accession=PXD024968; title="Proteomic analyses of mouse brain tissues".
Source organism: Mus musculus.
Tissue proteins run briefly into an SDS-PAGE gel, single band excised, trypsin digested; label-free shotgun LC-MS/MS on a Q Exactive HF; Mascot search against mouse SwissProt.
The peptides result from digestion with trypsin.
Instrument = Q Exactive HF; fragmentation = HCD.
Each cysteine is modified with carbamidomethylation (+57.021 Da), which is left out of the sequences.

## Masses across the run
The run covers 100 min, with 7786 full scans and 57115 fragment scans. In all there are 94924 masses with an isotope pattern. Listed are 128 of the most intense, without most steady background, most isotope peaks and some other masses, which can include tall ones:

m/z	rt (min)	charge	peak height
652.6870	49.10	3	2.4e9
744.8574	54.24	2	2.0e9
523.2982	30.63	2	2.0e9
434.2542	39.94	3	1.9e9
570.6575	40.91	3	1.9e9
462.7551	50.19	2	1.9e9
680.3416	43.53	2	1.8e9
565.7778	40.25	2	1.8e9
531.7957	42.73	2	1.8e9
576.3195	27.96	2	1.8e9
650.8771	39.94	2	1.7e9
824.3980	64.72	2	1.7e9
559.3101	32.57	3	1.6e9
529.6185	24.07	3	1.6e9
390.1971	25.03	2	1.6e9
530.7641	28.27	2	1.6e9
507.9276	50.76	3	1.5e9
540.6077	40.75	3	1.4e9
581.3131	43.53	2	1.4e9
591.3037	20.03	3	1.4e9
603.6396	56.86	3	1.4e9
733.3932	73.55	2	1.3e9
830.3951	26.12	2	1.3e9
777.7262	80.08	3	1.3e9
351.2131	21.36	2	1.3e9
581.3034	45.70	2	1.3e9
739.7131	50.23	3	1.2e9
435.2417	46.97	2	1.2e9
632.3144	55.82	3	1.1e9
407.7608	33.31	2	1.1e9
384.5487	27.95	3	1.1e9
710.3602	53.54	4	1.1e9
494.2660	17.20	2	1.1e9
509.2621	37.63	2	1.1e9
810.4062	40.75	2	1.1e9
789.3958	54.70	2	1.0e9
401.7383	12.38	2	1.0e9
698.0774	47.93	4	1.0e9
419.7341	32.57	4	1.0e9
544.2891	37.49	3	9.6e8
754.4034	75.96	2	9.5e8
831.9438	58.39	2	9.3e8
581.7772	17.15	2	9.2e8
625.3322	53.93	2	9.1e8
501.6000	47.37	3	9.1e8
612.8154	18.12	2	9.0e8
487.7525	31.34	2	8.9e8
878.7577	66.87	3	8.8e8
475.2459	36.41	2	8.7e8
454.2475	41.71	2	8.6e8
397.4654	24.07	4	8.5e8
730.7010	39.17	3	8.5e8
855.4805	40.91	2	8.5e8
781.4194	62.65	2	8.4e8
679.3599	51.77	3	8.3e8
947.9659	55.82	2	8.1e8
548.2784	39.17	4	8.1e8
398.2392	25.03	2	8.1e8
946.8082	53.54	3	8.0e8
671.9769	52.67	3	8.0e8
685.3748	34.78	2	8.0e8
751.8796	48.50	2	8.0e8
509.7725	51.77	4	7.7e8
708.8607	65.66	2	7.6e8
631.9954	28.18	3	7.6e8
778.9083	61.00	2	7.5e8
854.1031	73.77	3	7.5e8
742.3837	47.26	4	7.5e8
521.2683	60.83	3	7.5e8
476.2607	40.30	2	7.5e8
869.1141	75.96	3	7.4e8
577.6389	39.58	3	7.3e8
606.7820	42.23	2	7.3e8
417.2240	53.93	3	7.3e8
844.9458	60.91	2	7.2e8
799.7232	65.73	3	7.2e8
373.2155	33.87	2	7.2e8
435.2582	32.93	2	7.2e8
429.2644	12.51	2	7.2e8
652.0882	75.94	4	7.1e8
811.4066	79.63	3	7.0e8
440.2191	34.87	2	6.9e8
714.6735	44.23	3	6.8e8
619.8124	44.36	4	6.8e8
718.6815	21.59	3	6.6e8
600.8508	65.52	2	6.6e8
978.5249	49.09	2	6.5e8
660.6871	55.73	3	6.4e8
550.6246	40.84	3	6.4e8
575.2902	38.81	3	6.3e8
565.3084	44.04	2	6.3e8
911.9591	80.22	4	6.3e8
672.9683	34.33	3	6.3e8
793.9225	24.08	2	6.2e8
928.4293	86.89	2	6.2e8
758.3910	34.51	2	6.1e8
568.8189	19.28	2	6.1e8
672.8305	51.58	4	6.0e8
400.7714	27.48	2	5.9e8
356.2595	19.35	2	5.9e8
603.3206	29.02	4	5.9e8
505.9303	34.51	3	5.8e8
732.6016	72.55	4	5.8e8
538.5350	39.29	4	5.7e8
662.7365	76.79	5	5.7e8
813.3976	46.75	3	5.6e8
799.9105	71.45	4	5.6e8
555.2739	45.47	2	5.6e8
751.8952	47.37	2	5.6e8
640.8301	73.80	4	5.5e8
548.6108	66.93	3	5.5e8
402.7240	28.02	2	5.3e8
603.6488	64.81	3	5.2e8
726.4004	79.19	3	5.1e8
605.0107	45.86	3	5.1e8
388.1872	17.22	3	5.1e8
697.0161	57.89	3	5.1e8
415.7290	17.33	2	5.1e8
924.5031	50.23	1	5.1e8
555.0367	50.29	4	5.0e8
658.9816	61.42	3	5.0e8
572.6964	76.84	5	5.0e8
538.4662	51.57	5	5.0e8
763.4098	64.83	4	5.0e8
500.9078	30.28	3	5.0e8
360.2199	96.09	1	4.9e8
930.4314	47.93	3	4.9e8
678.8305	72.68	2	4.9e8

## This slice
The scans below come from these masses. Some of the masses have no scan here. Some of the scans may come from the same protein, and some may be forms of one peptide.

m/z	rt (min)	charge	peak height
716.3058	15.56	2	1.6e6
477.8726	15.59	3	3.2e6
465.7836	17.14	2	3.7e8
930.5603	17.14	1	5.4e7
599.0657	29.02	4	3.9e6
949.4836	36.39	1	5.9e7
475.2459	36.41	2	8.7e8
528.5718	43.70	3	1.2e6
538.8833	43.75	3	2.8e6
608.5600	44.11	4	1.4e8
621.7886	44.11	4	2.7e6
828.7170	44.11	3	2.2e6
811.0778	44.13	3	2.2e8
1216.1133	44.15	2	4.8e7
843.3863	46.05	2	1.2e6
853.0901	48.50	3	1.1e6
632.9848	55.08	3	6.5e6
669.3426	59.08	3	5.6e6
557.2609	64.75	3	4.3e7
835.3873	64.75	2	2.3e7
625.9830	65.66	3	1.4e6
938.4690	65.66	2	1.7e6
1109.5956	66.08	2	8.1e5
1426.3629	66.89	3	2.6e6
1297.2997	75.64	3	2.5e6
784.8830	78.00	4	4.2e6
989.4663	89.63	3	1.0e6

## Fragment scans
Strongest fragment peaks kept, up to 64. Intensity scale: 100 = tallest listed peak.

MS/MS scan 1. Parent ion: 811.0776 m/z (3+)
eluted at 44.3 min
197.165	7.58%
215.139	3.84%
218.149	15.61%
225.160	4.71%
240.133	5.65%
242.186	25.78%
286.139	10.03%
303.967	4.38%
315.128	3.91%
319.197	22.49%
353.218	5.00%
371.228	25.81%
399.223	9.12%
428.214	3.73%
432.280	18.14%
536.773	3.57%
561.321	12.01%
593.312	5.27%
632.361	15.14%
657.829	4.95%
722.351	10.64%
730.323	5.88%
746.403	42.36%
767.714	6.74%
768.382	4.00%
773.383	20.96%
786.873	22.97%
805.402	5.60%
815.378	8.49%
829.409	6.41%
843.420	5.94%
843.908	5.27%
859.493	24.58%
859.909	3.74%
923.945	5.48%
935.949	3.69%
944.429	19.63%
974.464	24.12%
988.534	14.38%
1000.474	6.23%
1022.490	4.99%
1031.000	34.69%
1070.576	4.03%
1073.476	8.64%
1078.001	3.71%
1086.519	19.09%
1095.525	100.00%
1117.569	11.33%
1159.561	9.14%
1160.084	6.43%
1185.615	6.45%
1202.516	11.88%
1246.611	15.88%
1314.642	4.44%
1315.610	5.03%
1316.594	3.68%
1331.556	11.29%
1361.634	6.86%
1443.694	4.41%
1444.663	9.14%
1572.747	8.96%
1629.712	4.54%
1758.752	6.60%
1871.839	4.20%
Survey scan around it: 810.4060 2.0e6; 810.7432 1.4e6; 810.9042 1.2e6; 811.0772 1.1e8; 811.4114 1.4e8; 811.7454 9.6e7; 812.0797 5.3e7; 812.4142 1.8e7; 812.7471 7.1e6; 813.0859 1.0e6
Leading candidate: IKELTERAEDEEEINAELTAK [99%]
Peak assignments:
197.165	7.58% (unassigned)
215.139	3.84% (internal LT)
218.149	15.61% (y2)
225.160	4.71% (b2-NH3)
240.133	5.65% (unassigned)
242.186	25.78% (b2)
286.139	10.03% (unassigned)
303.967	4.38% (unassigned)
315.128	3.91% (internal NAE)
319.197	22.49% (y3)
353.218	5.00% (b3-H2O)
371.228	25.81% (b3)
399.223	9.12% (unassigned)
428.214	3.73% (internal EINA)
432.280	18.14% (y4)
536.773	3.57% (unassigned)
561.321	12.01% (y5)
593.312	5.27% (b10^2)
632.361	15.14% (y6)
657.829	4.95% (b11^2)
722.351	10.64% (b12^2)
730.323	5.88% (unassigned)
746.403	42.36% (y7)
767.714	6.74% (unassigned)
768.382	4.00% (unassigned)
773.383	20.96% (y20^3)
786.873	22.97% (b13^2)
805.402	5.60% (prec-NH3^3)
815.378	8.49% (unassigned)
829.409	6.41% (unassigned)
843.420	5.94% (b14^2)
843.908	5.27% (unassigned)
859.493	24.58% (y8)
859.909	3.74% (unassigned)
923.945	5.48% (y16^2)
935.949	3.69% (b16^2)
944.429	19.63% (unassigned)
974.464	24.12% (y17^2)
988.534	14.38% (y9)
1000.474	6.23% (b17^2)
1022.490	4.99% (y18-NH3^2)
1031.000	34.69% (y18^2)
1070.576	4.03% (b9)
1073.476	8.64% (unassigned)
1078.001	3.71% (unassigned)
1086.519	19.09% (y19-H2O^2)
1095.525	100.00% (y19^2)
1117.569	11.33% (y10)
1159.561	9.14% (y20^2)
1160.084	6.43% (unassigned)
1185.615	6.45% (b10)
1202.516	11.88% (unassigned)
1246.611	15.88% (y11)
1314.642	4.44% (b11)
1315.610	5.03% (unassigned)
1316.594	3.68% (unassigned)
1331.556	11.29% (unassigned)
1361.634	6.86% (y12)
1443.694	4.41% (b12)
1444.663	9.14% (unassigned)
1572.747	8.96% (b13)
1629.712	4.54% (unassigned)
1758.752	6.60% (unassigned)
1871.839	4.20% (unassigned)

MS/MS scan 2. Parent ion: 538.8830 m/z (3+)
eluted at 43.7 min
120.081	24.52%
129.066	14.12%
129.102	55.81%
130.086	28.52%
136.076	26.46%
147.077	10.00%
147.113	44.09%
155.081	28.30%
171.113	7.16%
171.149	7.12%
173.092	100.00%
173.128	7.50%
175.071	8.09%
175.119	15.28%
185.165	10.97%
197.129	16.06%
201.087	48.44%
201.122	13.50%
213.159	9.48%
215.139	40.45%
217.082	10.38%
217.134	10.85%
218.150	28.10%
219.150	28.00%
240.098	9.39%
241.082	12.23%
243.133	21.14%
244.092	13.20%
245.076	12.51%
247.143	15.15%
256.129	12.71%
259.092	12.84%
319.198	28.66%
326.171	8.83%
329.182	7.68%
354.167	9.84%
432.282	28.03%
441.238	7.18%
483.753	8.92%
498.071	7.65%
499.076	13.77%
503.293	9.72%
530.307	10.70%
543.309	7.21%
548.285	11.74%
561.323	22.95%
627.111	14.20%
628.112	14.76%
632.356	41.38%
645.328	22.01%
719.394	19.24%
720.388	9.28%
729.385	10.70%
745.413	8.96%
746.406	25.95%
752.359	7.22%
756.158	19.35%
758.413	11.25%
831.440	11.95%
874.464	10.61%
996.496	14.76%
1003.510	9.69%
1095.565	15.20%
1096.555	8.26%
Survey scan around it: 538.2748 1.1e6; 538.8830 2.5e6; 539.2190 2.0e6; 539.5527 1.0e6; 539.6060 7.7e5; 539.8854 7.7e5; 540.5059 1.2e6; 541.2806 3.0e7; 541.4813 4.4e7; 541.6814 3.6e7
Compared with scan 1, the neutral mass is about 816.58 Da lighter. Shared peaks include scan 1's y2, y3, y4, y5, y6 and y7. Moved by the same mass: that scan's b11 to 498.071 (b4 here), b12 to 627.111 (b5 here), b13 to 756.158 (b6 here).
Leading candidate: AEDEEEINAELTAK with an iron(III) ion in place of three protons (+52.911 Da); the site is not settled [90%]
Peak assignments:
120.081	24.52% (unassigned)
129.066	14.12% (unassigned)
129.102	55.81% (y1-H2O)
130.086	28.52% (y1-NH3)
136.076	26.46% (unassigned)
147.077	10.00% (unassigned)
147.113	44.09% (y1)
155.081	28.30% (unassigned)
171.113	7.16% (unassigned)
171.149	7.12% (unassigned)
173.092	100.00% (a2)
173.128	7.50% (unassigned)
175.071	8.09% (unassigned)
175.119	15.28% (unassigned)
185.165	10.97% (unassigned)
197.129	16.06% (internal LT-H2O)
201.087	48.44% (b2)
201.122	13.50% (y2-NH3)
213.159	9.48% (unassigned)
215.139	40.45% (internal LT)
217.082	10.38% (internal ED-CO)
217.134	10.85% (unassigned)
218.150	28.10% (y2)
219.150	28.00% (unassigned)
240.098	9.39% (unassigned)
241.082	12.23% (internal EE-H2O)
243.133	21.14% (internal EI)
244.092	13.20% (unassigned)
245.076	12.51% (internal ED)
247.143	15.15% (unassigned)
256.129	12.71% (unassigned)
259.092	12.84% (internal EE)
319.198	28.66% (y3)
326.171	8.83% (unassigned)
329.182	7.68% (unassigned)
354.167	9.84% (unassigned)
432.282	28.03% (y4)
441.238	7.18% (unassigned)
483.753	8.92% (unassigned)
498.071	7.65% (b4)
499.076	13.77% (unassigned)
503.293	9.72% (unassigned)
530.307	10.70% (unassigned)
543.309	7.21% (y5-H2O)
548.285	11.74% (unassigned)
561.323	22.95% (y5)
627.111	14.20% (b5)
628.112	14.76% (unassigned)
632.356	41.38% (y6)
645.328	22.01% (unassigned)
719.394	19.24% (unassigned)
720.388	9.28% (unassigned)
729.385	10.70% (y7-NH3)
745.413	8.96% (unassigned)
746.406	25.95% (y7)
752.359	7.22% (unassigned)
756.158	19.35% (b6)
758.413	11.25% (unassigned)
831.440	11.95% (unassigned)
874.464	10.61% (unassigned)
996.496	14.76% (unassigned)
1003.510	9.69% (unassigned)
1095.565	15.20% (unassigned)
1096.555	8.26% (unassigned)

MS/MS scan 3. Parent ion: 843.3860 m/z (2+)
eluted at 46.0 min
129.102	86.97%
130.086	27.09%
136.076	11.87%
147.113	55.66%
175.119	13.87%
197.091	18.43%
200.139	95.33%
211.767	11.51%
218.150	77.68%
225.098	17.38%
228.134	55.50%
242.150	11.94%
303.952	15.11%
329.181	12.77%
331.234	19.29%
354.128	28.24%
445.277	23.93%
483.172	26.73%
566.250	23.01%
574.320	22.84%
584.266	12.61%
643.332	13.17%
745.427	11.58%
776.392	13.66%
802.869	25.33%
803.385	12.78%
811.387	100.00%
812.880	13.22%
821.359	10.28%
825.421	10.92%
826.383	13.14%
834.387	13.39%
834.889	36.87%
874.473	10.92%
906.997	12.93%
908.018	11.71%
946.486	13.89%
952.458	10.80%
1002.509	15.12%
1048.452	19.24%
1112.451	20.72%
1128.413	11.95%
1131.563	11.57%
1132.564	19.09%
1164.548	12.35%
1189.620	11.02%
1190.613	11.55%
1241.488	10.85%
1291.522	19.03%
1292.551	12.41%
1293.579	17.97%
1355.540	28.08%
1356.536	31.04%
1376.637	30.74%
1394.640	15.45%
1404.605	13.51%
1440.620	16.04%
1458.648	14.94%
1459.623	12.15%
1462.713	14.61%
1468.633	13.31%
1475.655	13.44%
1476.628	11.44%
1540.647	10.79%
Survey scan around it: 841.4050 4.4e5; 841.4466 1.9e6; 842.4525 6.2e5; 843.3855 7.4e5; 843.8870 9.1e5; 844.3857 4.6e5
Leading candidate: NLTEEM(ox)AGLDENIAK, carrying a sodium ion in place of a proton (+21.982 Da) at an undetermined site [90%]
Peak assignments:
129.102	86.97% (y1-H2O)
130.086	27.09% (y1-NH3)
136.076	11.87% (unassigned)
147.113	55.66% (y1)
175.119	13.87% (unassigned)
197.091	18.43% (unassigned)
200.139	95.33% (a2)
211.767	11.51% (unassigned)
218.150	77.68% (y2)
225.098	17.38% (unassigned)
228.134	55.50% (b2)
242.150	11.94% (internal AGL)
303.952	15.11% (unassigned)
329.181	12.77% (b3)
331.234	19.29% (y3)
354.128	28.24% (unassigned)
445.277	23.93% (y4)
483.172	26.73% (unassigned)
566.250	23.01% (unassigned)
574.320	22.84% (y5)
584.266	12.61% (unassigned)
643.332	13.17% (unassigned)
745.427	11.58% (unassigned)
776.392	13.66% (unassigned)
802.869	25.33% (unassigned)
803.385	12.78% (unassigned)
811.387	100.00% (prec-CH4SO^2)
812.880	13.22% (unassigned)
821.359	10.28% (unassigned)
825.421	10.92% (unassigned)
826.383	13.14% (unassigned)
834.387	13.39% (prec-H2O^2)
834.889	36.87% (unassigned)
874.473	10.92% (unassigned)
906.997	12.93% (unassigned)
908.018	11.71% (unassigned)
946.486	13.89% (unassigned)
952.458	10.80% (unassigned)
1002.509	15.12% (unassigned)
1048.452	19.24% (b10-CH4SO)
1112.451	20.72% (b10)
1128.413	11.95% (unassigned)
1131.563	11.57% (unassigned)
1132.564	19.09% (unassigned)
1164.548	12.35% (y11-CH4SO)
1189.620	11.02% (unassigned)
1190.613	11.55% (unassigned)
1241.488	10.85% (b11)
1291.522	19.03% (unassigned)
1292.551	12.41% (unassigned)
1293.579	17.97% (unassigned)
1355.540	28.08% (b12)
1356.536	31.04% (b12 M+1)
1376.637	30.74% (unassigned)
1394.640	15.45% (y13-CH4SO)
1404.605	13.51% (unassigned)
1440.620	16.04% (y13-H2O)
1458.648	14.94% (y13)
1459.623	12.15% (unassigned)
1462.713	14.61% (unassigned)
1468.633	13.31% (b13)
1475.655	13.44% (b14-CH4SO)
1476.628	11.44% (unassigned)
1540.647	10.79% (unassigned)

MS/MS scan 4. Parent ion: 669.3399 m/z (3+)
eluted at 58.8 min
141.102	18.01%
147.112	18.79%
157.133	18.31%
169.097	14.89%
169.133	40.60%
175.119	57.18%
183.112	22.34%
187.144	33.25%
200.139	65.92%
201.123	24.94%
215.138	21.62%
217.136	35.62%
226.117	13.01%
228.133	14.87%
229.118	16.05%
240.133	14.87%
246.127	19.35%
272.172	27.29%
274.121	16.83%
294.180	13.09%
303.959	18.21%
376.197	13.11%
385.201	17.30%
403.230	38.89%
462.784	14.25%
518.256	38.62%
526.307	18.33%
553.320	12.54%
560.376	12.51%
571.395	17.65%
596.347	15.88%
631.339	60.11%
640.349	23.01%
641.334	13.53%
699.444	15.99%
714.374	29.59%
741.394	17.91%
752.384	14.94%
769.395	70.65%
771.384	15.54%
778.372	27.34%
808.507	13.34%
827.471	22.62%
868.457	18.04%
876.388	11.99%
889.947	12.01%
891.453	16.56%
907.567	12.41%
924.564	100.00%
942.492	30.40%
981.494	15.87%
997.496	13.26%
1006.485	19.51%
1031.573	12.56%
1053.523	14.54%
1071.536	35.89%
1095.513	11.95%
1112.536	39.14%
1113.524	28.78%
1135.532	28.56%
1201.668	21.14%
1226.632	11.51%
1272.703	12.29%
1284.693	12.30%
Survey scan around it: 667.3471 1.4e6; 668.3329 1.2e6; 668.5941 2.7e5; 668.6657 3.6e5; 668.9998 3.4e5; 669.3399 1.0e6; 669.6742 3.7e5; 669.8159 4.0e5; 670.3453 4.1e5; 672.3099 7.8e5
Leading candidate: NLTEEM(ox)AGLDENIAKLTK [90%]
Peak assignments:
141.102	18.01% (unassigned)
147.112	18.79% (y1)
157.133	18.31% (unassigned)
169.097	14.89% (unassigned)
169.133	40.60% (unassigned)
175.119	57.18% (unassigned)
183.112	22.34% (unassigned)
187.144	33.25% (unassigned)
200.139	65.92% (a2)
201.123	24.94% (unassigned)
215.138	21.62% (unassigned)
217.136	35.62% (unassigned)
226.117	13.01% (unassigned)
228.133	14.87% (b2)
229.118	16.05% (unassigned)
240.133	14.87% (unassigned)
246.127	19.35% (unassigned)
272.172	27.29% (unassigned)
274.121	16.83% (unassigned)
294.180	13.09% (unassigned)
303.959	18.21% (unassigned)
376.197	13.11% (unassigned)
385.201	17.30% (unassigned)
403.230	38.89% (unassigned)
462.784	14.25% (unassigned)
518.256	38.62% (unassigned)
526.307	18.33% (unassigned)
553.320	12.54% (unassigned)
560.376	12.51% (y5)
571.395	17.65% (unassigned)
596.347	15.88% (unassigned)
631.339	60.11% (unassigned)
640.349	23.01% (unassigned)
641.334	13.53% (unassigned)
699.444	15.99% (unassigned)
714.374	29.59% (unassigned)
741.394	17.91% (unassigned)
752.384	14.94% (unassigned)
769.395	70.65% (unassigned)
771.384	15.54% (unassigned)
778.372	27.34% (unassigned)
808.507	13.34% (unassigned)
827.471	22.62% (unassigned)
868.457	18.04% (unassigned)
876.388	11.99% (unassigned)
889.947	12.01% (y16^2)
891.453	16.56% (unassigned)
907.567	12.41% (unassigned)
924.564	100.00% (unassigned)
942.492	30.40% (unassigned)
981.494	15.87% (unassigned)
997.496	13.26% (unassigned)
1006.485	19.51% (unassigned)
1031.573	12.56% (y9)
1053.523	14.54% (unassigned)
1071.536	35.89% (unassigned)
1095.513	11.95% (unassigned)
1112.536	39.14% (unassigned)
1113.524	28.78% (unassigned)
1135.532	28.56% (unassigned)
1201.668	21.14% (y11)
1226.632	11.51% (unassigned)
1272.703	12.29% (y12)
1284.693	12.30% (unassigned)

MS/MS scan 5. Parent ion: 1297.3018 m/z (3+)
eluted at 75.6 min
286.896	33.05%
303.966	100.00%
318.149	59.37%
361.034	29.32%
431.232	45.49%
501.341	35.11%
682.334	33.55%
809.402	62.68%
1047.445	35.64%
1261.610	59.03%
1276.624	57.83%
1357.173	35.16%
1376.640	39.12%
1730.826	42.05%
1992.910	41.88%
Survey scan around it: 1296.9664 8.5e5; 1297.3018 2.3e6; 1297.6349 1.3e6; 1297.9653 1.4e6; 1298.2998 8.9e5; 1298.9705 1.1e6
Leading candidate: M(ox)VALMQEKNDLQLQVQAEADGLADAEERCDQLIK isolated at M+1 [55%]
Peak assignments:
286.896	33.05% (unassigned)
303.966	100.00% (unassigned)
318.149	59.37% (b3)
361.034	29.32% (unassigned)
431.232	45.49% (b4)
501.341	35.11% (y4)
682.334	33.55% (unassigned)
809.402	62.68% (y14^2)
1047.445	35.64% (unassigned)
1261.610	59.03% (y10)
1276.624	57.83% (unassigned)
1357.173	35.16% (y24^2)
1376.640	39.12% (y11)
1730.826	42.05% (unassigned)
1992.910	41.88% (unassigned)

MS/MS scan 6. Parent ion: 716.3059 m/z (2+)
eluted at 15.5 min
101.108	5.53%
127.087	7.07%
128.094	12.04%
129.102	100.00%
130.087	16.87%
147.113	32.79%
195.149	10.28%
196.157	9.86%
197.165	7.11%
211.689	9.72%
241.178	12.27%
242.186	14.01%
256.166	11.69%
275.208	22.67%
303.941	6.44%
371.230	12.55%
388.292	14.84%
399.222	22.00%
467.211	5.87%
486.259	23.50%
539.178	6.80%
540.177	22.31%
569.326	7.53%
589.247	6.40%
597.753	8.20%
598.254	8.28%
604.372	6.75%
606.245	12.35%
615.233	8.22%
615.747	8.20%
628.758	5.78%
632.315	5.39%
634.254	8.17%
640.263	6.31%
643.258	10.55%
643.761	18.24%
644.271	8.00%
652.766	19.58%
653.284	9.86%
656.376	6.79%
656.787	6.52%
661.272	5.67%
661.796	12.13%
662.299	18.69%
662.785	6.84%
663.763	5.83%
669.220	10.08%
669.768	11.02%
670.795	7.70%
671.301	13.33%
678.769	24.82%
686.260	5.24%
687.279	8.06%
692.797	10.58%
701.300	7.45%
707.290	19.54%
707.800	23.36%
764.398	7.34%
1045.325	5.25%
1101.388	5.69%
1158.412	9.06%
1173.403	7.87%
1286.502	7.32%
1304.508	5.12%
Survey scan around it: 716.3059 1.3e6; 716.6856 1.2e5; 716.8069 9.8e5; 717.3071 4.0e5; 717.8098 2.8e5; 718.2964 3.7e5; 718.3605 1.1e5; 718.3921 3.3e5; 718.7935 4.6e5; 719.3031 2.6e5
Leading candidate: KLEDECSELKK plus an iron(III) ion in place of three protons (+52.911 Da), site not determined [90%]
Peak assignments:
101.108	5.53% (a1)
127.087	7.07% (unassigned)
128.094	12.04% (unassigned)
129.102	100.00% (y1-H2O)
130.087	16.87% (y1-NH3)
147.113	32.79% (y1)
195.149	10.28% (unassigned)
196.157	9.86% (unassigned)
197.165	7.11% (unassigned)
211.689	9.72% (unassigned)
241.178	12.27% (unassigned)
242.186	14.01% (b2)
256.166	11.69% (unassigned)
275.208	22.67% (y2)
303.941	6.44% (unassigned)
371.230	12.55% (b3)
388.292	14.84% (y3)
399.222	22.00% (unassigned)
467.211	5.87% (unassigned)
486.259	23.50% (unassigned)
539.178	6.80% (unassigned)
540.177	22.31% (unassigned)
569.326	7.53% (unassigned)
589.247	6.40% (unassigned)
597.753	8.20% (unassigned)
598.254	8.28% (unassigned)
604.372	6.75% (y5)
606.245	12.35% (unassigned)
615.233	8.22% (unassigned)
615.747	8.20% (unassigned)
628.758	5.78% (unassigned)
632.315	5.39% (unassigned)
634.254	8.17% (b10-H2O^2)
640.263	6.31% (unassigned)
643.258	10.55% (b10^2)
643.761	18.24% (unassigned)
644.271	8.00% (unassigned)
652.766	19.58% (unassigned)
653.284	9.86% (unassigned)
656.376	6.79% (unassigned)
656.787	6.52% (unassigned)
661.272	5.67% (unassigned)
661.796	12.13% (unassigned)
662.299	18.69% (unassigned)
662.785	6.84% (unassigned)
663.763	5.83% (unassigned)
669.220	10.08% (unassigned)
669.768	11.02% (unassigned)
670.795	7.70% (unassigned)
671.301	13.33% (unassigned)
678.769	24.82% (unassigned)
686.260	5.24% (unassigned)
687.279	8.06% (unassigned)
692.797	10.58% (unassigned)
701.300	7.45% (unassigned)
707.290	19.54% (unassigned)
707.800	23.36% (unassigned)
764.398	7.34% (y6)
1045.325	5.25% (unassigned)
1101.388	5.69% (unassigned)
1158.412	9.06% (unassigned)
1173.403	7.87% (y9-NH3)
1286.502	7.32% (unassigned)
1304.508	5.12% (unassigned)

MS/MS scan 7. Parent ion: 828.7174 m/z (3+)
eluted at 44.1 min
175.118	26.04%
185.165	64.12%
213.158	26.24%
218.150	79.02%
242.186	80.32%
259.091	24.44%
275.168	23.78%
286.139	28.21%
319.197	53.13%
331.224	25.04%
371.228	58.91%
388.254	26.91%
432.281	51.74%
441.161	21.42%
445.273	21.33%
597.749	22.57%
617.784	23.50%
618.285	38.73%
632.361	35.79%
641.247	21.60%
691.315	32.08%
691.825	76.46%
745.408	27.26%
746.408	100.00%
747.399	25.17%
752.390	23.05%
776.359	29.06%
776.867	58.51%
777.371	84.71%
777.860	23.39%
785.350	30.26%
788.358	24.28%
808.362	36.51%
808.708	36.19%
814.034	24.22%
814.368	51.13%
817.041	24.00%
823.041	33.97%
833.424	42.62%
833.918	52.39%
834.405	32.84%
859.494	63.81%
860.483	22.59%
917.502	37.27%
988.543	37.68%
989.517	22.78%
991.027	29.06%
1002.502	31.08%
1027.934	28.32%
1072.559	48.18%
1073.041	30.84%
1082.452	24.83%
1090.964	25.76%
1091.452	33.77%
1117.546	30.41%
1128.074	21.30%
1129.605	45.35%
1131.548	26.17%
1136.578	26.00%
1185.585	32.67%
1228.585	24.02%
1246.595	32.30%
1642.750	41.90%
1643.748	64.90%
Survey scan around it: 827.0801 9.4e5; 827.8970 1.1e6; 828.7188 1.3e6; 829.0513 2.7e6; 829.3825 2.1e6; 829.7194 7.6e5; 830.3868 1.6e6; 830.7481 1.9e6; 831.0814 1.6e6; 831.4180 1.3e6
Against scan 1, this peptide measures about 52.92 Da heavier. Recurring here: scan 1's b2, b3, y2, y3, y4, y6, y7 and y8.
Leading candidate: IKELTERAEDEEEINAELTAK with an iron(III) ion in place of three protons (+52.911 Da) (unlocalised) [90%]
Peak assignments:
175.118	26.04% (unassigned)
185.165	64.12% (unassigned)
213.158	26.24% (unassigned)
218.150	79.02% (y2)
242.186	80.32% (b2)
259.091	24.44% (unassigned)
275.168	23.78% (unassigned)
286.139	28.21% (unassigned)
319.197	53.13% (y3)
331.224	25.04% (unassigned)
371.228	58.91% (b3)
388.254	26.91% (unassigned)
432.281	51.74% (y4)
441.161	21.42% (unassigned)
445.273	21.33% (unassigned)
597.749	22.57% (unassigned)
617.784	23.50% (unassigned)
618.285	38.73% (unassigned)
632.361	35.79% (y6)
641.247	21.60% (unassigned)
691.315	32.08% (unassigned)
691.825	76.46% (unassigned)
745.408	27.26% (unassigned)
746.408	100.00% (y7)
747.399	25.17% (unassigned)
752.390	23.05% (unassigned)
776.359	29.06% (unassigned)
776.867	58.51% (unassigned)
777.371	84.71% (unassigned)
777.860	23.39% (unassigned)
785.350	30.26% (unassigned)
788.358	24.28% (unassigned)
808.362	36.51% (unassigned)
808.708	36.19% (unassigned)
814.034	24.22% (unassigned)
814.368	51.13% (unassigned)
817.041	24.00% (unassigned)
823.041	33.97% (prec-NH3^3)
833.424	42.62% (unassigned)
833.918	52.39% (unassigned)
834.405	32.84% (unassigned)
859.494	63.81% (y8)
860.483	22.59% (unassigned)
917.502	37.27% (unassigned)
988.543	37.68% (unassigned)
989.517	22.78% (unassigned)
991.027	29.06% (unassigned)
1002.502	31.08% (unassigned)
1027.934	28.32% (unassigned)
1072.559	48.18% (unassigned)
1073.041	30.84% (unassigned)
1082.452	24.83% (unassigned)
1090.964	25.76% (unassigned)
1091.452	33.77% (unassigned)
1117.546	30.41% (unassigned)
1128.074	21.30% (unassigned)
1129.605	45.35% (unassigned)
1131.548	26.17% (unassigned)
1136.578	26.00% (unassigned)
1185.585	32.67% (unassigned)
1228.585	24.02% (unassigned)
1246.595	32.30% (unassigned)
1642.750	41.90% (unassigned)
1643.748	64.90% (unassigned)

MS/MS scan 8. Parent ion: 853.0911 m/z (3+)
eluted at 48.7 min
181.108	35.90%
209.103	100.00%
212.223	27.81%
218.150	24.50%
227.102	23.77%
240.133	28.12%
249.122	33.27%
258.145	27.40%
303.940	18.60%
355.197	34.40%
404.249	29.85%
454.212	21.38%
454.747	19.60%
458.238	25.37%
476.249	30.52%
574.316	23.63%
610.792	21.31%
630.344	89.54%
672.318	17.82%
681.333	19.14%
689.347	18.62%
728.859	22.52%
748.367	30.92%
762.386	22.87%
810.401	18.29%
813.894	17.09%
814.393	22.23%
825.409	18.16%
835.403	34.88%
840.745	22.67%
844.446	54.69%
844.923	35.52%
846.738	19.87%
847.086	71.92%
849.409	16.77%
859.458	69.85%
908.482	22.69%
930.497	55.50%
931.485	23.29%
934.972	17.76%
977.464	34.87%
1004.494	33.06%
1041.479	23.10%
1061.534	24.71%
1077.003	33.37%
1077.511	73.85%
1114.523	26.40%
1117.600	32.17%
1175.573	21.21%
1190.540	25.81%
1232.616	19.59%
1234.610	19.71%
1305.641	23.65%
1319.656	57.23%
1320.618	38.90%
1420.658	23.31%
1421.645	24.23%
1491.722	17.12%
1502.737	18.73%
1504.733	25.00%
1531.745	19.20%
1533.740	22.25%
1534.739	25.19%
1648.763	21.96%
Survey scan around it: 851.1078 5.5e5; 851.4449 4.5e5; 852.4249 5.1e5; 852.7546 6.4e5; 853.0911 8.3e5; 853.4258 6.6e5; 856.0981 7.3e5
Leading candidate: HATENKVKN(deam)LTEEMAGLDENIAK isolated at M+1 [90%]
Peak assignments:
181.108	35.90% (a2)
209.103	100.00% (b2)
212.223	27.81% (unassigned)
218.150	24.50% (y2)
227.102	23.77% (unassigned)
240.133	28.12% (unassigned)
249.122	33.27% (unassigned)
258.145	27.40% (unassigned)
303.940	18.60% (unassigned)
355.197	34.40% (unassigned)
404.249	29.85% (unassigned)
454.212	21.38% (unassigned)
454.747	19.60% (b8^2)
458.238	25.37% (unassigned)
476.249	30.52% (unassigned)
574.316	23.63% (y5)
610.792	21.31% (unassigned)
630.344	89.54% (unassigned)
672.318	17.82% (y6-NH3)
681.333	19.14% (b6)
689.347	18.62% (y6)
728.859	22.52% (unassigned)
748.367	30.92% (b13^2)
762.386	22.87% (b7-H2O)
810.401	18.29% (unassigned)
813.894	17.09% (b14^2)
814.393	22.23% (b14^2 M+1)
825.409	18.16% (unassigned)
835.403	34.88% (unassigned)
840.745	22.67% (unassigned)
844.446	54.69% (unassigned)
844.923	35.52% (unassigned)
846.738	19.87% (unassigned)
847.086	71.92% (prec-NH3^3)
849.409	16.77% (b15^2)
859.458	69.85% (y8)
908.482	22.69% (b8)
930.497	55.50% (y9)
931.485	23.29% (unassigned)
934.972	17.76% (unassigned)
977.464	34.87% (unassigned)
1004.494	33.06% (unassigned)
1041.479	23.10% (unassigned)
1061.534	24.71% (y10)
1077.003	33.37% (unassigned)
1077.511	73.85% (unassigned)
1114.523	26.40% (unassigned)
1117.600	32.17% (unassigned)
1175.573	21.21% (unassigned)
1190.540	25.81% (unassigned)
1232.616	19.59% (unassigned)
1234.610	19.71% (unassigned)
1305.641	23.65% (unassigned)
1319.656	57.23% (unassigned)
1320.618	38.90% (unassigned)
1420.658	23.31% (y13)
1421.645	24.23% (unassigned)
1491.722	17.12% (unassigned)
1502.737	18.73% (unassigned)
1504.733	25.00% (unassigned)
1531.745	19.20% (unassigned)
1533.740	22.25% (y14)
1534.739	25.19% (y14 M+1)
1648.763	21.96% (y15)

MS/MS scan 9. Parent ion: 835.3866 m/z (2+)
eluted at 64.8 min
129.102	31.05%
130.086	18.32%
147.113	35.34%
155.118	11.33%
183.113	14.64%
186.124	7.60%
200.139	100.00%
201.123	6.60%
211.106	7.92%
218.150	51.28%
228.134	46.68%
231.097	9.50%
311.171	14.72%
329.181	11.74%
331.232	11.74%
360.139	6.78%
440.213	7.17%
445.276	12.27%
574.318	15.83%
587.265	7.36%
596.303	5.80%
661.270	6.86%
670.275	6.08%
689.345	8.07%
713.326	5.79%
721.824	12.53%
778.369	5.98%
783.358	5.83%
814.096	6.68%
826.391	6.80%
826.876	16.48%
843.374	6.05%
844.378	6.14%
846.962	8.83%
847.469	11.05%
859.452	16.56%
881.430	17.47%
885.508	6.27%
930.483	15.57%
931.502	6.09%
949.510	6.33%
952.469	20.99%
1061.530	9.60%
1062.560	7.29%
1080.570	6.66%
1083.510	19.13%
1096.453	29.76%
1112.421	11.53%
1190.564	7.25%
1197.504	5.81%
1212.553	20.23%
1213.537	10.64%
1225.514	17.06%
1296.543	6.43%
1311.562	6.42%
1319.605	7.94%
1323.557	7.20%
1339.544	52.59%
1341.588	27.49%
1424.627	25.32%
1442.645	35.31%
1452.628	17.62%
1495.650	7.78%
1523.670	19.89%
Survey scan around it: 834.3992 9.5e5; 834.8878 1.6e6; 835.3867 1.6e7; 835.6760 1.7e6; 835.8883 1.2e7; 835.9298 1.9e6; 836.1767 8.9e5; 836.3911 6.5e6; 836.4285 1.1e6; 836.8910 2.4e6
Relative to scan 3, this peptide measures about 16.00 Da lighter. The peaks in common include scan 3's b2, b3, y1, y2, y3, y4 and y5. Shifted by that mass: that scan's b10 to 1096.453, b12 to 1339.544, b13 to 1452.628, y13 to 1442.645.
Leading candidate: NLTEEMAGLDENIAK and a sodium ion in place of a proton (+21.982 Da), position not fixed by the fragments [90%]
Peak assignments:
129.102	31.05% (y1-H2O)
130.086	18.32% (y1-NH3)
147.113	35.34% (y1)
155.118	11.33% (unassigned)
183.113	14.64% (unassigned)
186.124	7.60% (unassigned)
200.139	100.00% (a2)
201.123	6.60% (y2-NH3)
211.106	7.92% (b2-NH3)
218.150	51.28% (y2)
228.134	46.68% (b2)
231.097	9.50% (unassigned)
311.171	14.72% (b3-H2O)
329.181	11.74% (b3)
331.232	11.74% (y3)
360.139	6.78% (unassigned)
440.213	7.17% (unassigned)
445.276	12.27% (y4)
574.318	15.83% (y5)
587.265	7.36% (unassigned)
596.303	5.80% (unassigned)
661.270	6.86% (unassigned)
670.275	6.08% (unassigned)
689.345	8.07% (y6)
713.326	5.79% (unassigned)
721.824	12.53% (y13^2)
778.369	5.98% (y14^2)
783.358	5.83% (unassigned)
814.096	6.68% (unassigned)
826.391	6.80% (prec-H2O^2)
826.876	16.48% (prec-NH3^2)
843.374	6.05% (unassigned)
844.378	6.14% (unassigned)
846.962	8.83% (unassigned)
847.469	11.05% (unassigned)
859.452	16.56% (y8)
881.430	17.47% (unassigned)
885.508	6.27% (unassigned)
930.483	15.57% (y9)
931.502	6.09% (unassigned)
949.510	6.33% (unassigned)
952.469	20.99% (unassigned)
1061.530	9.60% (y10)
1062.560	7.29% (unassigned)
1080.570	6.66% (unassigned)
1083.510	19.13% (unassigned)
1096.453	29.76% (b10)
1112.421	11.53% (unassigned)
1190.564	7.25% (y11)
1197.504	5.81% (unassigned)
1212.553	20.23% (unassigned)
1213.537	10.64% (unassigned)
1225.514	17.06% (unassigned)
1296.543	6.43% (unassigned)
1311.562	6.42% (unassigned)
1319.605	7.94% (unassigned)
1323.557	7.20% (unassigned)
1339.544	52.59% (b12)
1341.588	27.49% (y12)
1424.627	25.32% (y13-H2O)
1442.645	35.31% (y13)
1452.628	17.62% (b13)
1495.650	7.78% (unassigned)
1523.670	19.89% (b14)

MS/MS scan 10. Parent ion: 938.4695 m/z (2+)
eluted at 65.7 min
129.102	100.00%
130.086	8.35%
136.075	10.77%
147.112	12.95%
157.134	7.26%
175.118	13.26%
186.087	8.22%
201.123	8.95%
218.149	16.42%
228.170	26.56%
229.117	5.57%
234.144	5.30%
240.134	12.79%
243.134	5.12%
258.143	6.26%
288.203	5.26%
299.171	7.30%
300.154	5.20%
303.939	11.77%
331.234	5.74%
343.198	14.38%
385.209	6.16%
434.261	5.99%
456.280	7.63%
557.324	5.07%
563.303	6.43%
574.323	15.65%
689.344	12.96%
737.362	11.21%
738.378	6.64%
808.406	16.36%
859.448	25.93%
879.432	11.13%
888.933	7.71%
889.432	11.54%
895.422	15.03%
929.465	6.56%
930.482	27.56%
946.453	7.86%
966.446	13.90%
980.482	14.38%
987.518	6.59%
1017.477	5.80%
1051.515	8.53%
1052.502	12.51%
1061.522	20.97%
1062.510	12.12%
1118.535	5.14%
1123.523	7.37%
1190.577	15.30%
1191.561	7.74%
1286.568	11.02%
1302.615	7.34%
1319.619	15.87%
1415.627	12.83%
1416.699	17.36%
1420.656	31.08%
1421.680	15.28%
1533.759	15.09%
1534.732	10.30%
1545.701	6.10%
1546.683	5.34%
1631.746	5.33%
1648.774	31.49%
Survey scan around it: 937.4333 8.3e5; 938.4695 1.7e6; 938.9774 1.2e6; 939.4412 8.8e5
Relative to scan 9, this peptide measures about 206.17 Da heavier. Recurring here: that scan's y2, y3, y5, y6, y8, y9, y10 and y11. Shifted by that mass: scan 9's b10 to 1302.615 (b12 here), b12 to 1545.701 (b14 here).
Leading candidate: VKN(deam)LTEEMAGLDENIAK [98%]
Peak assignments:
129.102	100.00% (y1-H2O)
130.086	8.35% (y1-NH3)
136.075	10.77% (unassigned)
147.112	12.95% (y1)
157.134	7.26% (unassigned)
175.118	13.26% (unassigned)
186.087	8.22% (unassigned)
201.123	8.95% (y2-NH3)
218.149	16.42% (y2)
228.170	26.56% (b2)
229.117	5.57% (internal N(deam)L)
234.144	5.30% (unassigned)
240.134	12.79% (unassigned)
243.134	5.12% (unassigned)
258.143	6.26% (unassigned)
288.203	5.26% (unassigned)
299.171	7.30% (internal NIA)
300.154	5.20% (unassigned)
303.939	11.77% (unassigned)
331.234	5.74% (y3)
343.198	14.38% (b3)
385.209	6.16% (unassigned)
434.261	5.99% (unassigned)
456.280	7.63% (b4)
557.324	5.07% (b5)
563.303	6.43% (unassigned)
574.323	15.65% (y5)
689.344	12.96% (y6)
737.362	11.21% (unassigned)
738.378	6.64% (unassigned)
808.406	16.36% (unassigned)
859.448	25.93% (y8)
879.432	11.13% (unassigned)
888.933	7.71% (y16^2)
889.432	11.54% (y16^2 M+1)
895.422	15.03% (unassigned)
929.465	6.56% (prec-H2O^2)
930.482	27.56% (y9)
946.453	7.86% (b8)
966.446	13.90% (unassigned)
980.482	14.38% (unassigned)
987.518	6.59% (unassigned)
1017.477	5.80% (b9)
1051.515	8.53% (unassigned)
1052.502	12.51% (unassigned)
1061.522	20.97% (y10)
1062.510	12.12% (unassigned)
1118.535	5.14% (unassigned)
1123.523	7.37% (unassigned)
1190.577	15.30% (y11)
1191.561	7.74% (unassigned)
1286.568	11.02% (unassigned)
1302.615	7.34% (b12)
1319.619	15.87% (y12)
1415.627	12.83% (unassigned)
1416.699	17.36% (unassigned)
1420.656	31.08% (y13)
1421.680	15.28% (unassigned)
1533.759	15.09% (y14)
1534.732	10.30% (unassigned)
1545.701	6.10% (b14)
1546.683	5.34% (unassigned)
1631.746	5.33% (y15-NH3)
1648.774	31.49% (y15)

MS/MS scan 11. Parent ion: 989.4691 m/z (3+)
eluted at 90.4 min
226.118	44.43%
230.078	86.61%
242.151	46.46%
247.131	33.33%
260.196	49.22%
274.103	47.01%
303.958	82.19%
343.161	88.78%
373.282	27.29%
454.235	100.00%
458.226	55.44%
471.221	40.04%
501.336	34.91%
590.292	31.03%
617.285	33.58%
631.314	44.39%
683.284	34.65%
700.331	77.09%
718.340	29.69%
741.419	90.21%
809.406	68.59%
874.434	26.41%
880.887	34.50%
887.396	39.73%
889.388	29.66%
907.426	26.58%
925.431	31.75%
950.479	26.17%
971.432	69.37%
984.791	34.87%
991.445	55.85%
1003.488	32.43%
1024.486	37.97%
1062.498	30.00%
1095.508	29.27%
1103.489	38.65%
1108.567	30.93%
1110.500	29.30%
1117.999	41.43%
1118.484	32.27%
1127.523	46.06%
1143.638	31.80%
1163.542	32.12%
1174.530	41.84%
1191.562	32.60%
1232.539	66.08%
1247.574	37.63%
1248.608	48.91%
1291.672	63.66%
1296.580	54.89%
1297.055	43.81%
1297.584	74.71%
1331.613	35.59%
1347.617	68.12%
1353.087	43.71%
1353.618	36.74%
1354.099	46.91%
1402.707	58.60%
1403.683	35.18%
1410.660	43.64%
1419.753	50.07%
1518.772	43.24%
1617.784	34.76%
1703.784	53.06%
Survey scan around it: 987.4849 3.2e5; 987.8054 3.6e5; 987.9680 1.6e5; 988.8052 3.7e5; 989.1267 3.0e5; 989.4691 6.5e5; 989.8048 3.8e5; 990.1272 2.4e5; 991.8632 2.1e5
Leading candidate: NDLQLQVQAEADGLADAEERCDQLIK with an aluminium ion in place of three protons (+23.958 Da); the site is not settled [40%]
Peak assignments:
226.118	44.43% (unassigned)
230.078	86.61% (b2)
242.151	46.46% (internal GLA)
247.131	33.33% (unassigned)
260.196	49.22% (y2)
274.103	47.01% (unassigned)
303.958	82.19% (unassigned)
343.161	88.78% (b3)
373.282	27.29% (y3)
454.235	100.00% (unassigned)
458.226	55.44% (unassigned)
471.221	40.04% (b4)
501.336	34.91% (y4)
590.292	31.03% (unassigned)
617.285	33.58% (unassigned)
631.314	44.39% (y10^2)
683.284	34.65% (unassigned)
700.331	77.09% (unassigned)
718.340	29.69% (unassigned)
741.419	90.21% (unassigned)
809.406	68.59% (y14^2)
874.434	26.41% (unassigned)
880.887	34.50% (unassigned)
887.396	39.73% (unassigned)
889.388	29.66% (unassigned)
907.426	26.58% (unassigned)
925.431	31.75% (unassigned)
950.479	26.17% (unassigned)
971.432	69.37% (unassigned)
984.791	34.87% (unassigned)
991.445	55.85% (unassigned)
1003.488	32.43% (unassigned)
1024.486	37.97% (unassigned)
1062.498	30.00% (unassigned)
1095.508	29.27% (unassigned)
1103.489	38.65% (unassigned)
1108.567	30.93% (unassigned)
1110.500	29.30% (unassigned)
1117.999	41.43% (unassigned)
1118.484	32.27% (unassigned)
1127.523	46.06% (unassigned)
1143.638	31.80% (unassigned)
1163.542	32.12% (b10)
1174.530	41.84% (unassigned)
1191.562	32.60% (unassigned)
1232.539	66.08% (unassigned)
1247.574	37.63% (unassigned)
1248.608	48.91% (y22^2)
1291.672	63.66% (unassigned)
1296.580	54.89% (unassigned)
1297.055	43.81% (unassigned)
1297.584	74.71% (unassigned)
1331.613	35.59% (unassigned)
1347.617	68.12% (unassigned)
1353.087	43.71% (unassigned)
1353.618	36.74% (unassigned)
1354.099	46.91% (b24^2)
1402.707	58.60% (unassigned)
1403.683	35.18% (unassigned)
1410.660	43.64% (b25^2)
1419.753	50.07% (unassigned)
1518.772	43.24% (unassigned)
1617.784	34.76% (y14)
1703.784	53.06% (unassigned)

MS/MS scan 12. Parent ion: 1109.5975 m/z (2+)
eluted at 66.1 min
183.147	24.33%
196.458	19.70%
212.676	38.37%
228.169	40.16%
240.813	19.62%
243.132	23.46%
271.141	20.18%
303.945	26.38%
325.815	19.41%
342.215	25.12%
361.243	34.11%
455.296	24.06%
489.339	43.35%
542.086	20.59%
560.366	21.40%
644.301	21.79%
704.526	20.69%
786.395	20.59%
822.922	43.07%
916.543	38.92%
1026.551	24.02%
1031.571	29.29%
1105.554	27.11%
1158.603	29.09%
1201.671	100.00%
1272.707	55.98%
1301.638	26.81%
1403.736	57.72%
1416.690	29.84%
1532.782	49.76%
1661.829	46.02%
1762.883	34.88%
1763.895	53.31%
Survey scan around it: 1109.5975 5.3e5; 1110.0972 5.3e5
Leading candidate: VKNLTEEMAGLDENIAKLTK isolated at M+1 [99%]
Peak assignments:
183.147	24.33% (unassigned)
196.458	19.70% (unassigned)
212.676	38.37% (unassigned)
228.169	40.16% (b2)
240.813	19.62% (unassigned)
243.132	23.46% (unassigned)
271.141	20.18% (unassigned)
303.945	26.38% (unassigned)
325.815	19.41% (unassigned)
342.215	25.12% (b3)
361.243	34.11% (y3)
455.296	24.06% (b4)
489.339	43.35% (y4)
542.086	20.59% (unassigned)
560.366	21.40% (y5)
644.301	21.79% (unassigned)
704.526	20.69% (unassigned)
786.395	20.59% (unassigned)
822.922	43.07% (unassigned)
916.543	38.92% (y8)
1026.551	24.02% (unassigned)
1031.571	29.29% (y9)
1105.554	27.11% (unassigned)
1158.603	29.09% (unassigned)
1201.671	100.00% (y11)
1272.707	55.98% (y12)
1301.638	26.81% (b12)
1403.736	57.72% (y13)
1416.690	29.84% (unassigned)
1532.782	49.76% (y14)
1661.829	46.02% (y15)
1762.883	34.88% (y16)
1763.895	53.31% (y16 M+1)

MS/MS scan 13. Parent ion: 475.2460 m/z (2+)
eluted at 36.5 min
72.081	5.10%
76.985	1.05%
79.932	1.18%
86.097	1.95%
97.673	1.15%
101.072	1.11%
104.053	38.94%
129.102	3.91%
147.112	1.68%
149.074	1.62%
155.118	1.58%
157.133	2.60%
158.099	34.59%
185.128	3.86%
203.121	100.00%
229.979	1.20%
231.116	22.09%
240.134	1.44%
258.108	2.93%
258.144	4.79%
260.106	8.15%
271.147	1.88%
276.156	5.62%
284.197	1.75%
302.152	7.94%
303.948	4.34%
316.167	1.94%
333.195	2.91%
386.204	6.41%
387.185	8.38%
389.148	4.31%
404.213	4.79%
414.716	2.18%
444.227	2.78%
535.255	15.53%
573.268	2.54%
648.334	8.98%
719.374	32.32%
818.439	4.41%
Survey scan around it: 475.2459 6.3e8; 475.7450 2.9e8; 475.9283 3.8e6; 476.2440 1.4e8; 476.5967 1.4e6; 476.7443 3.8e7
Leading candidate: MVALMQEK [99%]
Peak assignments:
72.081	5.10% (imm V)
76.985	1.05% (unassigned)
79.932	1.18% (unassigned)
86.097	1.95% (imm L/I)
97.673	1.15% (unassigned)
101.072	1.11% (imm Q)
104.053	38.94% (imm M)
129.102	3.91% (y1-H2O)
147.112	1.68% (y1)
149.074	1.62% (unassigned)
155.118	1.58% (unassigned)
157.133	2.60% (internal AL-CO)
158.099	34.59% (unassigned)
185.128	3.86% (internal AL)
203.121	100.00% (a2)
229.979	1.20% (unassigned)
231.116	22.09% (b2)
240.134	1.44% (unassigned)
258.108	2.93% (internal QE)
258.144	4.79% (y2-H2O)
260.106	8.15% (internal MQ)
271.147	1.88% (unassigned)
276.156	5.62% (y2)
284.197	1.75% (internal VAL)
302.152	7.94% (b3)
303.948	4.34% (unassigned)
316.167	1.94% (internal ALM)
333.195	2.91% (unassigned)
386.204	6.41% (y3-H2O)
387.185	8.38% (y3-NH3)
389.148	4.31% (internal MQE)
404.213	4.79% (y3)
414.716	2.18% (unassigned)
444.227	2.78% (internal ALMQ)
535.255	15.53% (y4)
573.268	2.54% (unassigned)
648.334	8.98% (y5)
719.374	32.32% (y6)
818.439	4.41% (y7)

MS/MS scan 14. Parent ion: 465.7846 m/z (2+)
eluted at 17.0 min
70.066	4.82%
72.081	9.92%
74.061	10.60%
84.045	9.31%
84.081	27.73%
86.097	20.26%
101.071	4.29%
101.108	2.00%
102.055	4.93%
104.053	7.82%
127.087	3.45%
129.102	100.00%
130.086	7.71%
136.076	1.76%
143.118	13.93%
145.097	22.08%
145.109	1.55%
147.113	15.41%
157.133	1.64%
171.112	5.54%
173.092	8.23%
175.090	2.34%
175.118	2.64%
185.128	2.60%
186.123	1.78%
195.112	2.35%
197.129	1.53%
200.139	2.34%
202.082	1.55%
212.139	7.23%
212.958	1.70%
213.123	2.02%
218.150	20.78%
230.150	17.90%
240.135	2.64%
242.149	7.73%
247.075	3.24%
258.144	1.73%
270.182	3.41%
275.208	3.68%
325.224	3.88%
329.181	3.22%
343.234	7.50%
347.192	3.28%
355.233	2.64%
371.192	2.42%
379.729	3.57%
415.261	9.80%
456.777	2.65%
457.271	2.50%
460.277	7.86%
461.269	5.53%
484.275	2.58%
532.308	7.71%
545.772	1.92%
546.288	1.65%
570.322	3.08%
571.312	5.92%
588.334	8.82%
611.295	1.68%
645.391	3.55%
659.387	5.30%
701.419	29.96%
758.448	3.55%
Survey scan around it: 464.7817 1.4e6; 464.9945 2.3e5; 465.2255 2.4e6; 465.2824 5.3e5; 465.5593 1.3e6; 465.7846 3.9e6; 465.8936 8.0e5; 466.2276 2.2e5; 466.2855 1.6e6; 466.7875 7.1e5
Leading candidate: TKIQLEAK [99%]
Peak assignments:
70.066	4.82% (unassigned)
72.081	9.92% (unassigned)
74.061	10.60% (a1)
84.045	9.31% (imm E-H2O)
84.081	27.73% (imm K-NH3)
86.097	20.26% (imm L/I)
101.071	4.29% (imm Q)
101.108	2.00% (imm K)
102.055	4.93% (imm E)
104.053	7.82% (unassigned)
127.087	3.45% (unassigned)
129.102	100.00% (y1-H2O)
130.086	7.71% (y1-NH3)
136.076	1.76% (unassigned)
143.118	13.93% (unassigned)
145.097	22.08% (unassigned)
145.109	1.55% (unassigned)
147.113	15.41% (y1)
157.133	1.64% (unassigned)
171.112	5.54% (unassigned)
173.092	8.23% (unassigned)
175.090	2.34% (unassigned)
175.118	2.64% (unassigned)
185.128	2.60% (unassigned)
186.123	1.78% (unassigned)
195.112	2.35% (unassigned)
197.129	1.53% (unassigned)
200.139	2.34% (y2-H2O)
202.082	1.55% (unassigned)
212.139	7.23% (b2-H2O)
212.958	1.70% (unassigned)
213.123	2.02% (b2-NH3)
218.150	20.78% (y2)
230.150	17.90% (b2)
240.135	2.64% (unassigned)
242.149	7.73% (unassigned)
247.075	3.24% (unassigned)
258.144	1.73% (unassigned)
270.182	3.41% (unassigned)
275.208	3.68% (unassigned)
325.224	3.88% (b3-H2O)
329.181	3.22% (y3-H2O)
343.234	7.50% (b3)
347.192	3.28% (y3)
355.233	2.64% (internal IQL)
371.192	2.42% (internal QLE)
379.729	3.57% (unassigned)
415.261	9.80% (y7^2)
456.777	2.65% (prec-H2O^2)
457.271	2.50% (prec-NH3^2)
460.277	7.86% (y4)
461.269	5.53% (unassigned)
484.275	2.58% (internal IQLE)
532.308	7.71% (unassigned)
545.772	1.92% (unassigned)
546.288	1.65% (unassigned)
570.322	3.08% (y5-H2O)
571.312	5.92% (y5-NH3)
588.334	8.82% (y5)
611.295	1.68% (unassigned)
645.391	3.55% (unassigned)
659.387	5.30% (unassigned)
701.419	29.96% (y6)
758.448	3.55% (unassigned)

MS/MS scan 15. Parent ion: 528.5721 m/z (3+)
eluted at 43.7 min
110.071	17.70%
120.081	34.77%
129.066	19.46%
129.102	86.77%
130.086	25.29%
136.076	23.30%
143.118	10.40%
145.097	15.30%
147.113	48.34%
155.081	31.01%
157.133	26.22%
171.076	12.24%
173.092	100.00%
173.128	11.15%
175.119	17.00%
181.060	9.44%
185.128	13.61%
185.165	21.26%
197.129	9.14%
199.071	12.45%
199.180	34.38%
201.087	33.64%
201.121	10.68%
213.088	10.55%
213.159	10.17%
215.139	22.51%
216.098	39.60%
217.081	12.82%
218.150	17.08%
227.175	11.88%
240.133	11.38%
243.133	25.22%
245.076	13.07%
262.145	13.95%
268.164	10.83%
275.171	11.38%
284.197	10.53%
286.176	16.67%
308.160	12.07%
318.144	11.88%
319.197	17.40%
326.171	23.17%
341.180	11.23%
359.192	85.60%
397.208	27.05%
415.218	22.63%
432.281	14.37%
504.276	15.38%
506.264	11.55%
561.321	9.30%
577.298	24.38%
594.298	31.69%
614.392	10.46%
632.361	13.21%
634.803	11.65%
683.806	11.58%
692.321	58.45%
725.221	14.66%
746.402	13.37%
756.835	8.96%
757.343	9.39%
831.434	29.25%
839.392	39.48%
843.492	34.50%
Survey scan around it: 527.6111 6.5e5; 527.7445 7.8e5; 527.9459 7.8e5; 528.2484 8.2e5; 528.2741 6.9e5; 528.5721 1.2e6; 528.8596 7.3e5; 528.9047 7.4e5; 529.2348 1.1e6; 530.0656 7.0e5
Relative to scan 2, this peptide measures about 30.93 Da lighter. Shared peaks include scan 2's b2, y1, y2, y3, y4, y5, y6 and y7. Moved by the same mass: that scan's b6 to 725.221.
Leading candidate: AEDEEEINAELTAK with a sodium ion in place of a proton (+21.982 Da); the site is not settled [90%]
Peak assignments:
110.071	17.70% (unassigned)
120.081	34.77% (unassigned)
129.066	19.46% (unassigned)
129.102	86.77% (y1-H2O)
130.086	25.29% (y1-NH3)
136.076	23.30% (unassigned)
143.118	10.40% (unassigned)
145.097	15.30% (unassigned)
147.113	48.34% (y1)
155.081	31.01% (unassigned)
157.133	26.22% (unassigned)
171.076	12.24% (unassigned)
173.092	100.00% (a2)
173.128	11.15% (unassigned)
175.119	17.00% (unassigned)
181.060	9.44% (unassigned)
185.128	13.61% (unassigned)
185.165	21.26% (unassigned)
197.129	9.14% (unassigned)
199.071	12.45% (unassigned)
199.180	34.38% (unassigned)
201.087	33.64% (b2)
201.121	10.68% (y2-NH3)
213.088	10.55% (unassigned)
213.159	10.17% (unassigned)
215.139	22.51% (unassigned)
216.098	39.60% (unassigned)
217.081	12.82% (unassigned)
218.150	17.08% (y2)
227.175	11.88% (unassigned)
240.133	11.38% (unassigned)
243.133	25.22% (unassigned)
245.076	13.07% (unassigned)
262.145	13.95% (unassigned)
268.164	10.83% (internal LTA-H2O)
275.171	11.38% (unassigned)
284.197	10.53% (unassigned)
286.176	16.67% (internal LTA)
308.160	12.07% (unassigned)
318.144	11.88% (unassigned)
319.197	17.40% (y3)
326.171	23.17% (unassigned)
341.180	11.23% (unassigned)
359.192	85.60% (unassigned)
397.208	27.05% (unassigned)
415.218	22.63% (internal AELT)
432.281	14.37% (y4)
504.276	15.38% (unassigned)
506.264	11.55% (unassigned)
561.321	9.30% (y5)
577.298	24.38% (unassigned)
594.298	31.69% (unassigned)
614.392	10.46% (unassigned)
632.361	13.21% (y6)
634.803	11.65% (y11^2)
683.806	11.58% (y12-NH3^2)
692.321	58.45% (y12^2)
725.221	14.66% (b6)
746.402	13.37% (y7)
756.835	8.96% (y13^2)
757.343	9.39% (y13^2 M+1)
831.434	29.25% (unassigned)
839.392	39.48% (unassigned)
843.492	34.50% (unassigned)

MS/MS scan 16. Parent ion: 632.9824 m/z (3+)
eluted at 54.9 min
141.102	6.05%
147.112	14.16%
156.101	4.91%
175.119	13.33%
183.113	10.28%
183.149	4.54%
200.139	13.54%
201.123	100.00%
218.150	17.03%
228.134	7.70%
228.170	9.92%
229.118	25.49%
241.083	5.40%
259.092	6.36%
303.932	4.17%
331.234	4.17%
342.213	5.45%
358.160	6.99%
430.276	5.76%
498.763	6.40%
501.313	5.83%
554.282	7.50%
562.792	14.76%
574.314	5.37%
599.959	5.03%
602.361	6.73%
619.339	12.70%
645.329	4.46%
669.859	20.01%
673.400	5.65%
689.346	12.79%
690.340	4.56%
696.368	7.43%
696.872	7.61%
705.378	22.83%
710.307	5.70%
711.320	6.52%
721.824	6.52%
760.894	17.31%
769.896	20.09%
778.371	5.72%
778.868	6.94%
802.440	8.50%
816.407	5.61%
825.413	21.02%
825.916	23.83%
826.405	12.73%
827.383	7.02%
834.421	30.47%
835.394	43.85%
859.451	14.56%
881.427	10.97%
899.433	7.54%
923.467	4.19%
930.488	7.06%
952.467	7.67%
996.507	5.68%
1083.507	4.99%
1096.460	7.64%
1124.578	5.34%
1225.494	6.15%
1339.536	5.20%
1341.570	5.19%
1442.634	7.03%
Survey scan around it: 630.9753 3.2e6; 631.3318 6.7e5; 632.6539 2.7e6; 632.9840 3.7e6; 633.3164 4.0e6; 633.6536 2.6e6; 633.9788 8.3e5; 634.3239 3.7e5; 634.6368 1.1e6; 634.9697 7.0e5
Compared with scan 9, this peptide measures about 227.17 Da heavier. Shared peaks include that scan's y3, y5, y6, y8, y9, y13, y13^2 and y14^2.
Leading candidate: VKNLTEEMAGLDENIAK with a sodium ion in place of a proton (+21.982 Da); the site is not settled [90%]
Peak assignments:
141.102	6.05% (unassigned)
147.112	14.16% (y1)
156.101	4.91% (unassigned)
175.119	13.33% (unassigned)
183.113	10.28% (unassigned)
183.149	4.54% (unassigned)
200.139	13.54% (y2-H2O)
201.123	100.00% (y2-NH3)
218.150	17.03% (y2)
228.134	7.70% (unassigned)
228.170	9.92% (b2)
229.118	25.49% (unassigned)
241.083	5.40% (unassigned)
259.092	6.36% (unassigned)
303.932	4.17% (unassigned)
331.234	4.17% (y3)
342.213	5.45% (b3)
358.160	6.99% (internal LDE)
430.276	5.76% (unassigned)
498.763	6.40% (unassigned)
501.313	5.83% (unassigned)
554.282	7.50% (unassigned)
562.792	14.76% (unassigned)
574.314	5.37% (y5)
599.959	5.03% (y16^3)
602.361	6.73% (unassigned)
619.339	12.70% (unassigned)
645.329	4.46% (unassigned)
669.859	20.01% (unassigned)
673.400	5.65% (unassigned)
689.346	12.79% (y6)
690.340	4.56% (unassigned)
696.368	7.43% (unassigned)
696.872	7.61% (unassigned)
705.378	22.83% (unassigned)
710.307	5.70% (unassigned)
711.320	6.52% (unassigned)
721.824	6.52% (y13^2)
760.894	17.31% (unassigned)
769.896	20.09% (unassigned)
778.371	5.72% (y14^2)
778.868	6.94% (y14^2 M+1)
802.440	8.50% (unassigned)
816.407	5.61% (unassigned)
825.413	21.02% (unassigned)
825.916	23.83% (unassigned)
826.405	12.73% (unassigned)
827.383	7.02% (unassigned)
834.421	30.47% (unassigned)
835.394	43.85% (y15^2)
859.451	14.56% (y8)
881.427	10.97% (unassigned)
899.433	7.54% (y16^2)
923.467	4.19% (unassigned)
930.488	7.06% (y9)
952.467	7.67% (unassigned)
996.507	5.68% (unassigned)
1083.507	4.99% (unassigned)
1096.460	7.64% (unassigned)
1124.578	5.34% (unassigned)
1225.494	6.15% (unassigned)
1339.536	5.20% (unassigned)
1341.570	5.19% (unassigned)
1442.634	7.03% (y13)

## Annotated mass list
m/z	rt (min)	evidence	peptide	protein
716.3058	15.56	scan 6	KLEDECSELKK + an iron(III) ion in place of three protons (+52.911 Da) (site open)	Myh4 (or a close relative)
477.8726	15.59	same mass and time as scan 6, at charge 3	KLEDECSELKK + an iron(III) ion in place of three protons (+52.911 Da) (site open)	Myh4 (or a close relative)
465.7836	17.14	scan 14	TKIQLEAK	Myh4 (or a close relative)
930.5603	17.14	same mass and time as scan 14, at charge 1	TKIQLEAK	Myh4 (or a close relative)
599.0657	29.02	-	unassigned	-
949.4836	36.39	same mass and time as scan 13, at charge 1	MVALMQEK	Myh4 (or a close relative)
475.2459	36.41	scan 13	MVALMQEK	Myh4 (or a close relative)
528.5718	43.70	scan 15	AEDEEEINAELTAK + a sodium ion in place of a proton (+21.982 Da) (site open)	Myh4 (or a close relative)
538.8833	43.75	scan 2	AEDEEEINAELTAK plus an iron(III) ion in place of three protons (+52.911 Da), site not determined	Myh4 (or a close relative)
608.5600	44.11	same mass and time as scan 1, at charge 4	IKELTERAEDEEEINAELTAK	Myh4
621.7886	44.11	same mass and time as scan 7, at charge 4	IKELTERAEDEEEINAELTAK and an iron(III) ion in place of three protons (+52.911 Da), position not fixed by the fragments	Myh4
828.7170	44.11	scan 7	IKELTERAEDEEEINAELTAK plus an iron(III) ion in place of three protons (+52.911 Da), site not determined	Myh4
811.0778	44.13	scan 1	IKELTERAEDEEEINAELTAK	Myh4
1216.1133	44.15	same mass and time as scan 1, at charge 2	IKELTERAEDEEEINAELTAK	Myh4
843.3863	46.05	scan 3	NLTEEM(ox)AGLDENIAK + a sodium ion in place of a proton (+21.982 Da) (site open)	Myh4 (or a close relative)
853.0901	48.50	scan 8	HATENKVKN(deam)LTEEMAGLDENIAK isolated at M+1	Myh4 (or a close relative)
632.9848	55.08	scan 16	VKNLTEEMAGLDENIAK with a sodium ion in place of a proton (+21.982 Da) (unlocalised)	Myh4 (or a close relative)
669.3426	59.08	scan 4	NLTEEM(ox)AGLDENIAKLTK	Myh4 (or a close relative)
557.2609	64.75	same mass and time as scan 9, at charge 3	NLTEEMAGLDENIAK + a sodium ion in place of a proton (+21.982 Da) (site open)	Myh4 (or a close relative)
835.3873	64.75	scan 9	NLTEEMAGLDENIAK with a sodium ion in place of a proton (+21.982 Da); the site is not settled	Myh4 (or a close relative)
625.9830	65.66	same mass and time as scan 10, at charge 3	VKN(deam)LTEEMAGLDENIAK	Myh4 (or a close relative)
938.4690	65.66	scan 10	VKN(deam)LTEEMAGLDENIAK	Myh4 (or a close relative)
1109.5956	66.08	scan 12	VKNLTEEMAGLDENIAKLTK isolated at M+1	Myh4 (or a close relative)
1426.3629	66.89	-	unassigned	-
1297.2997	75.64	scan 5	M(ox)VALMQEKNDLQLQVQAEADGLADAEERCDQLIK isolated at M+1 (uncertain)	Myh4, if the peptide is right
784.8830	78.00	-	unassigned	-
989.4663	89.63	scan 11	NDLQLQVQAEADGLADAEERCDQLIK with an aluminium ion in place of three protons (+23.958 Da); the site is not settled (only a guess)	Myh4, if the peptide is right

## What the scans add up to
- Scans 1, 2, 3, 4, 6, 7, 8, 9, 10, 12, 13, 14, 15 and 16: 10 peptides of Myosin-4 (Myh4, Q5SX39). These scans cover residues 881-888, 915-943, 946-956 and 973-998 of its 1939 residues. 9 of the peptides could also come from a close relative. Scans 5 and 11 may belong here too.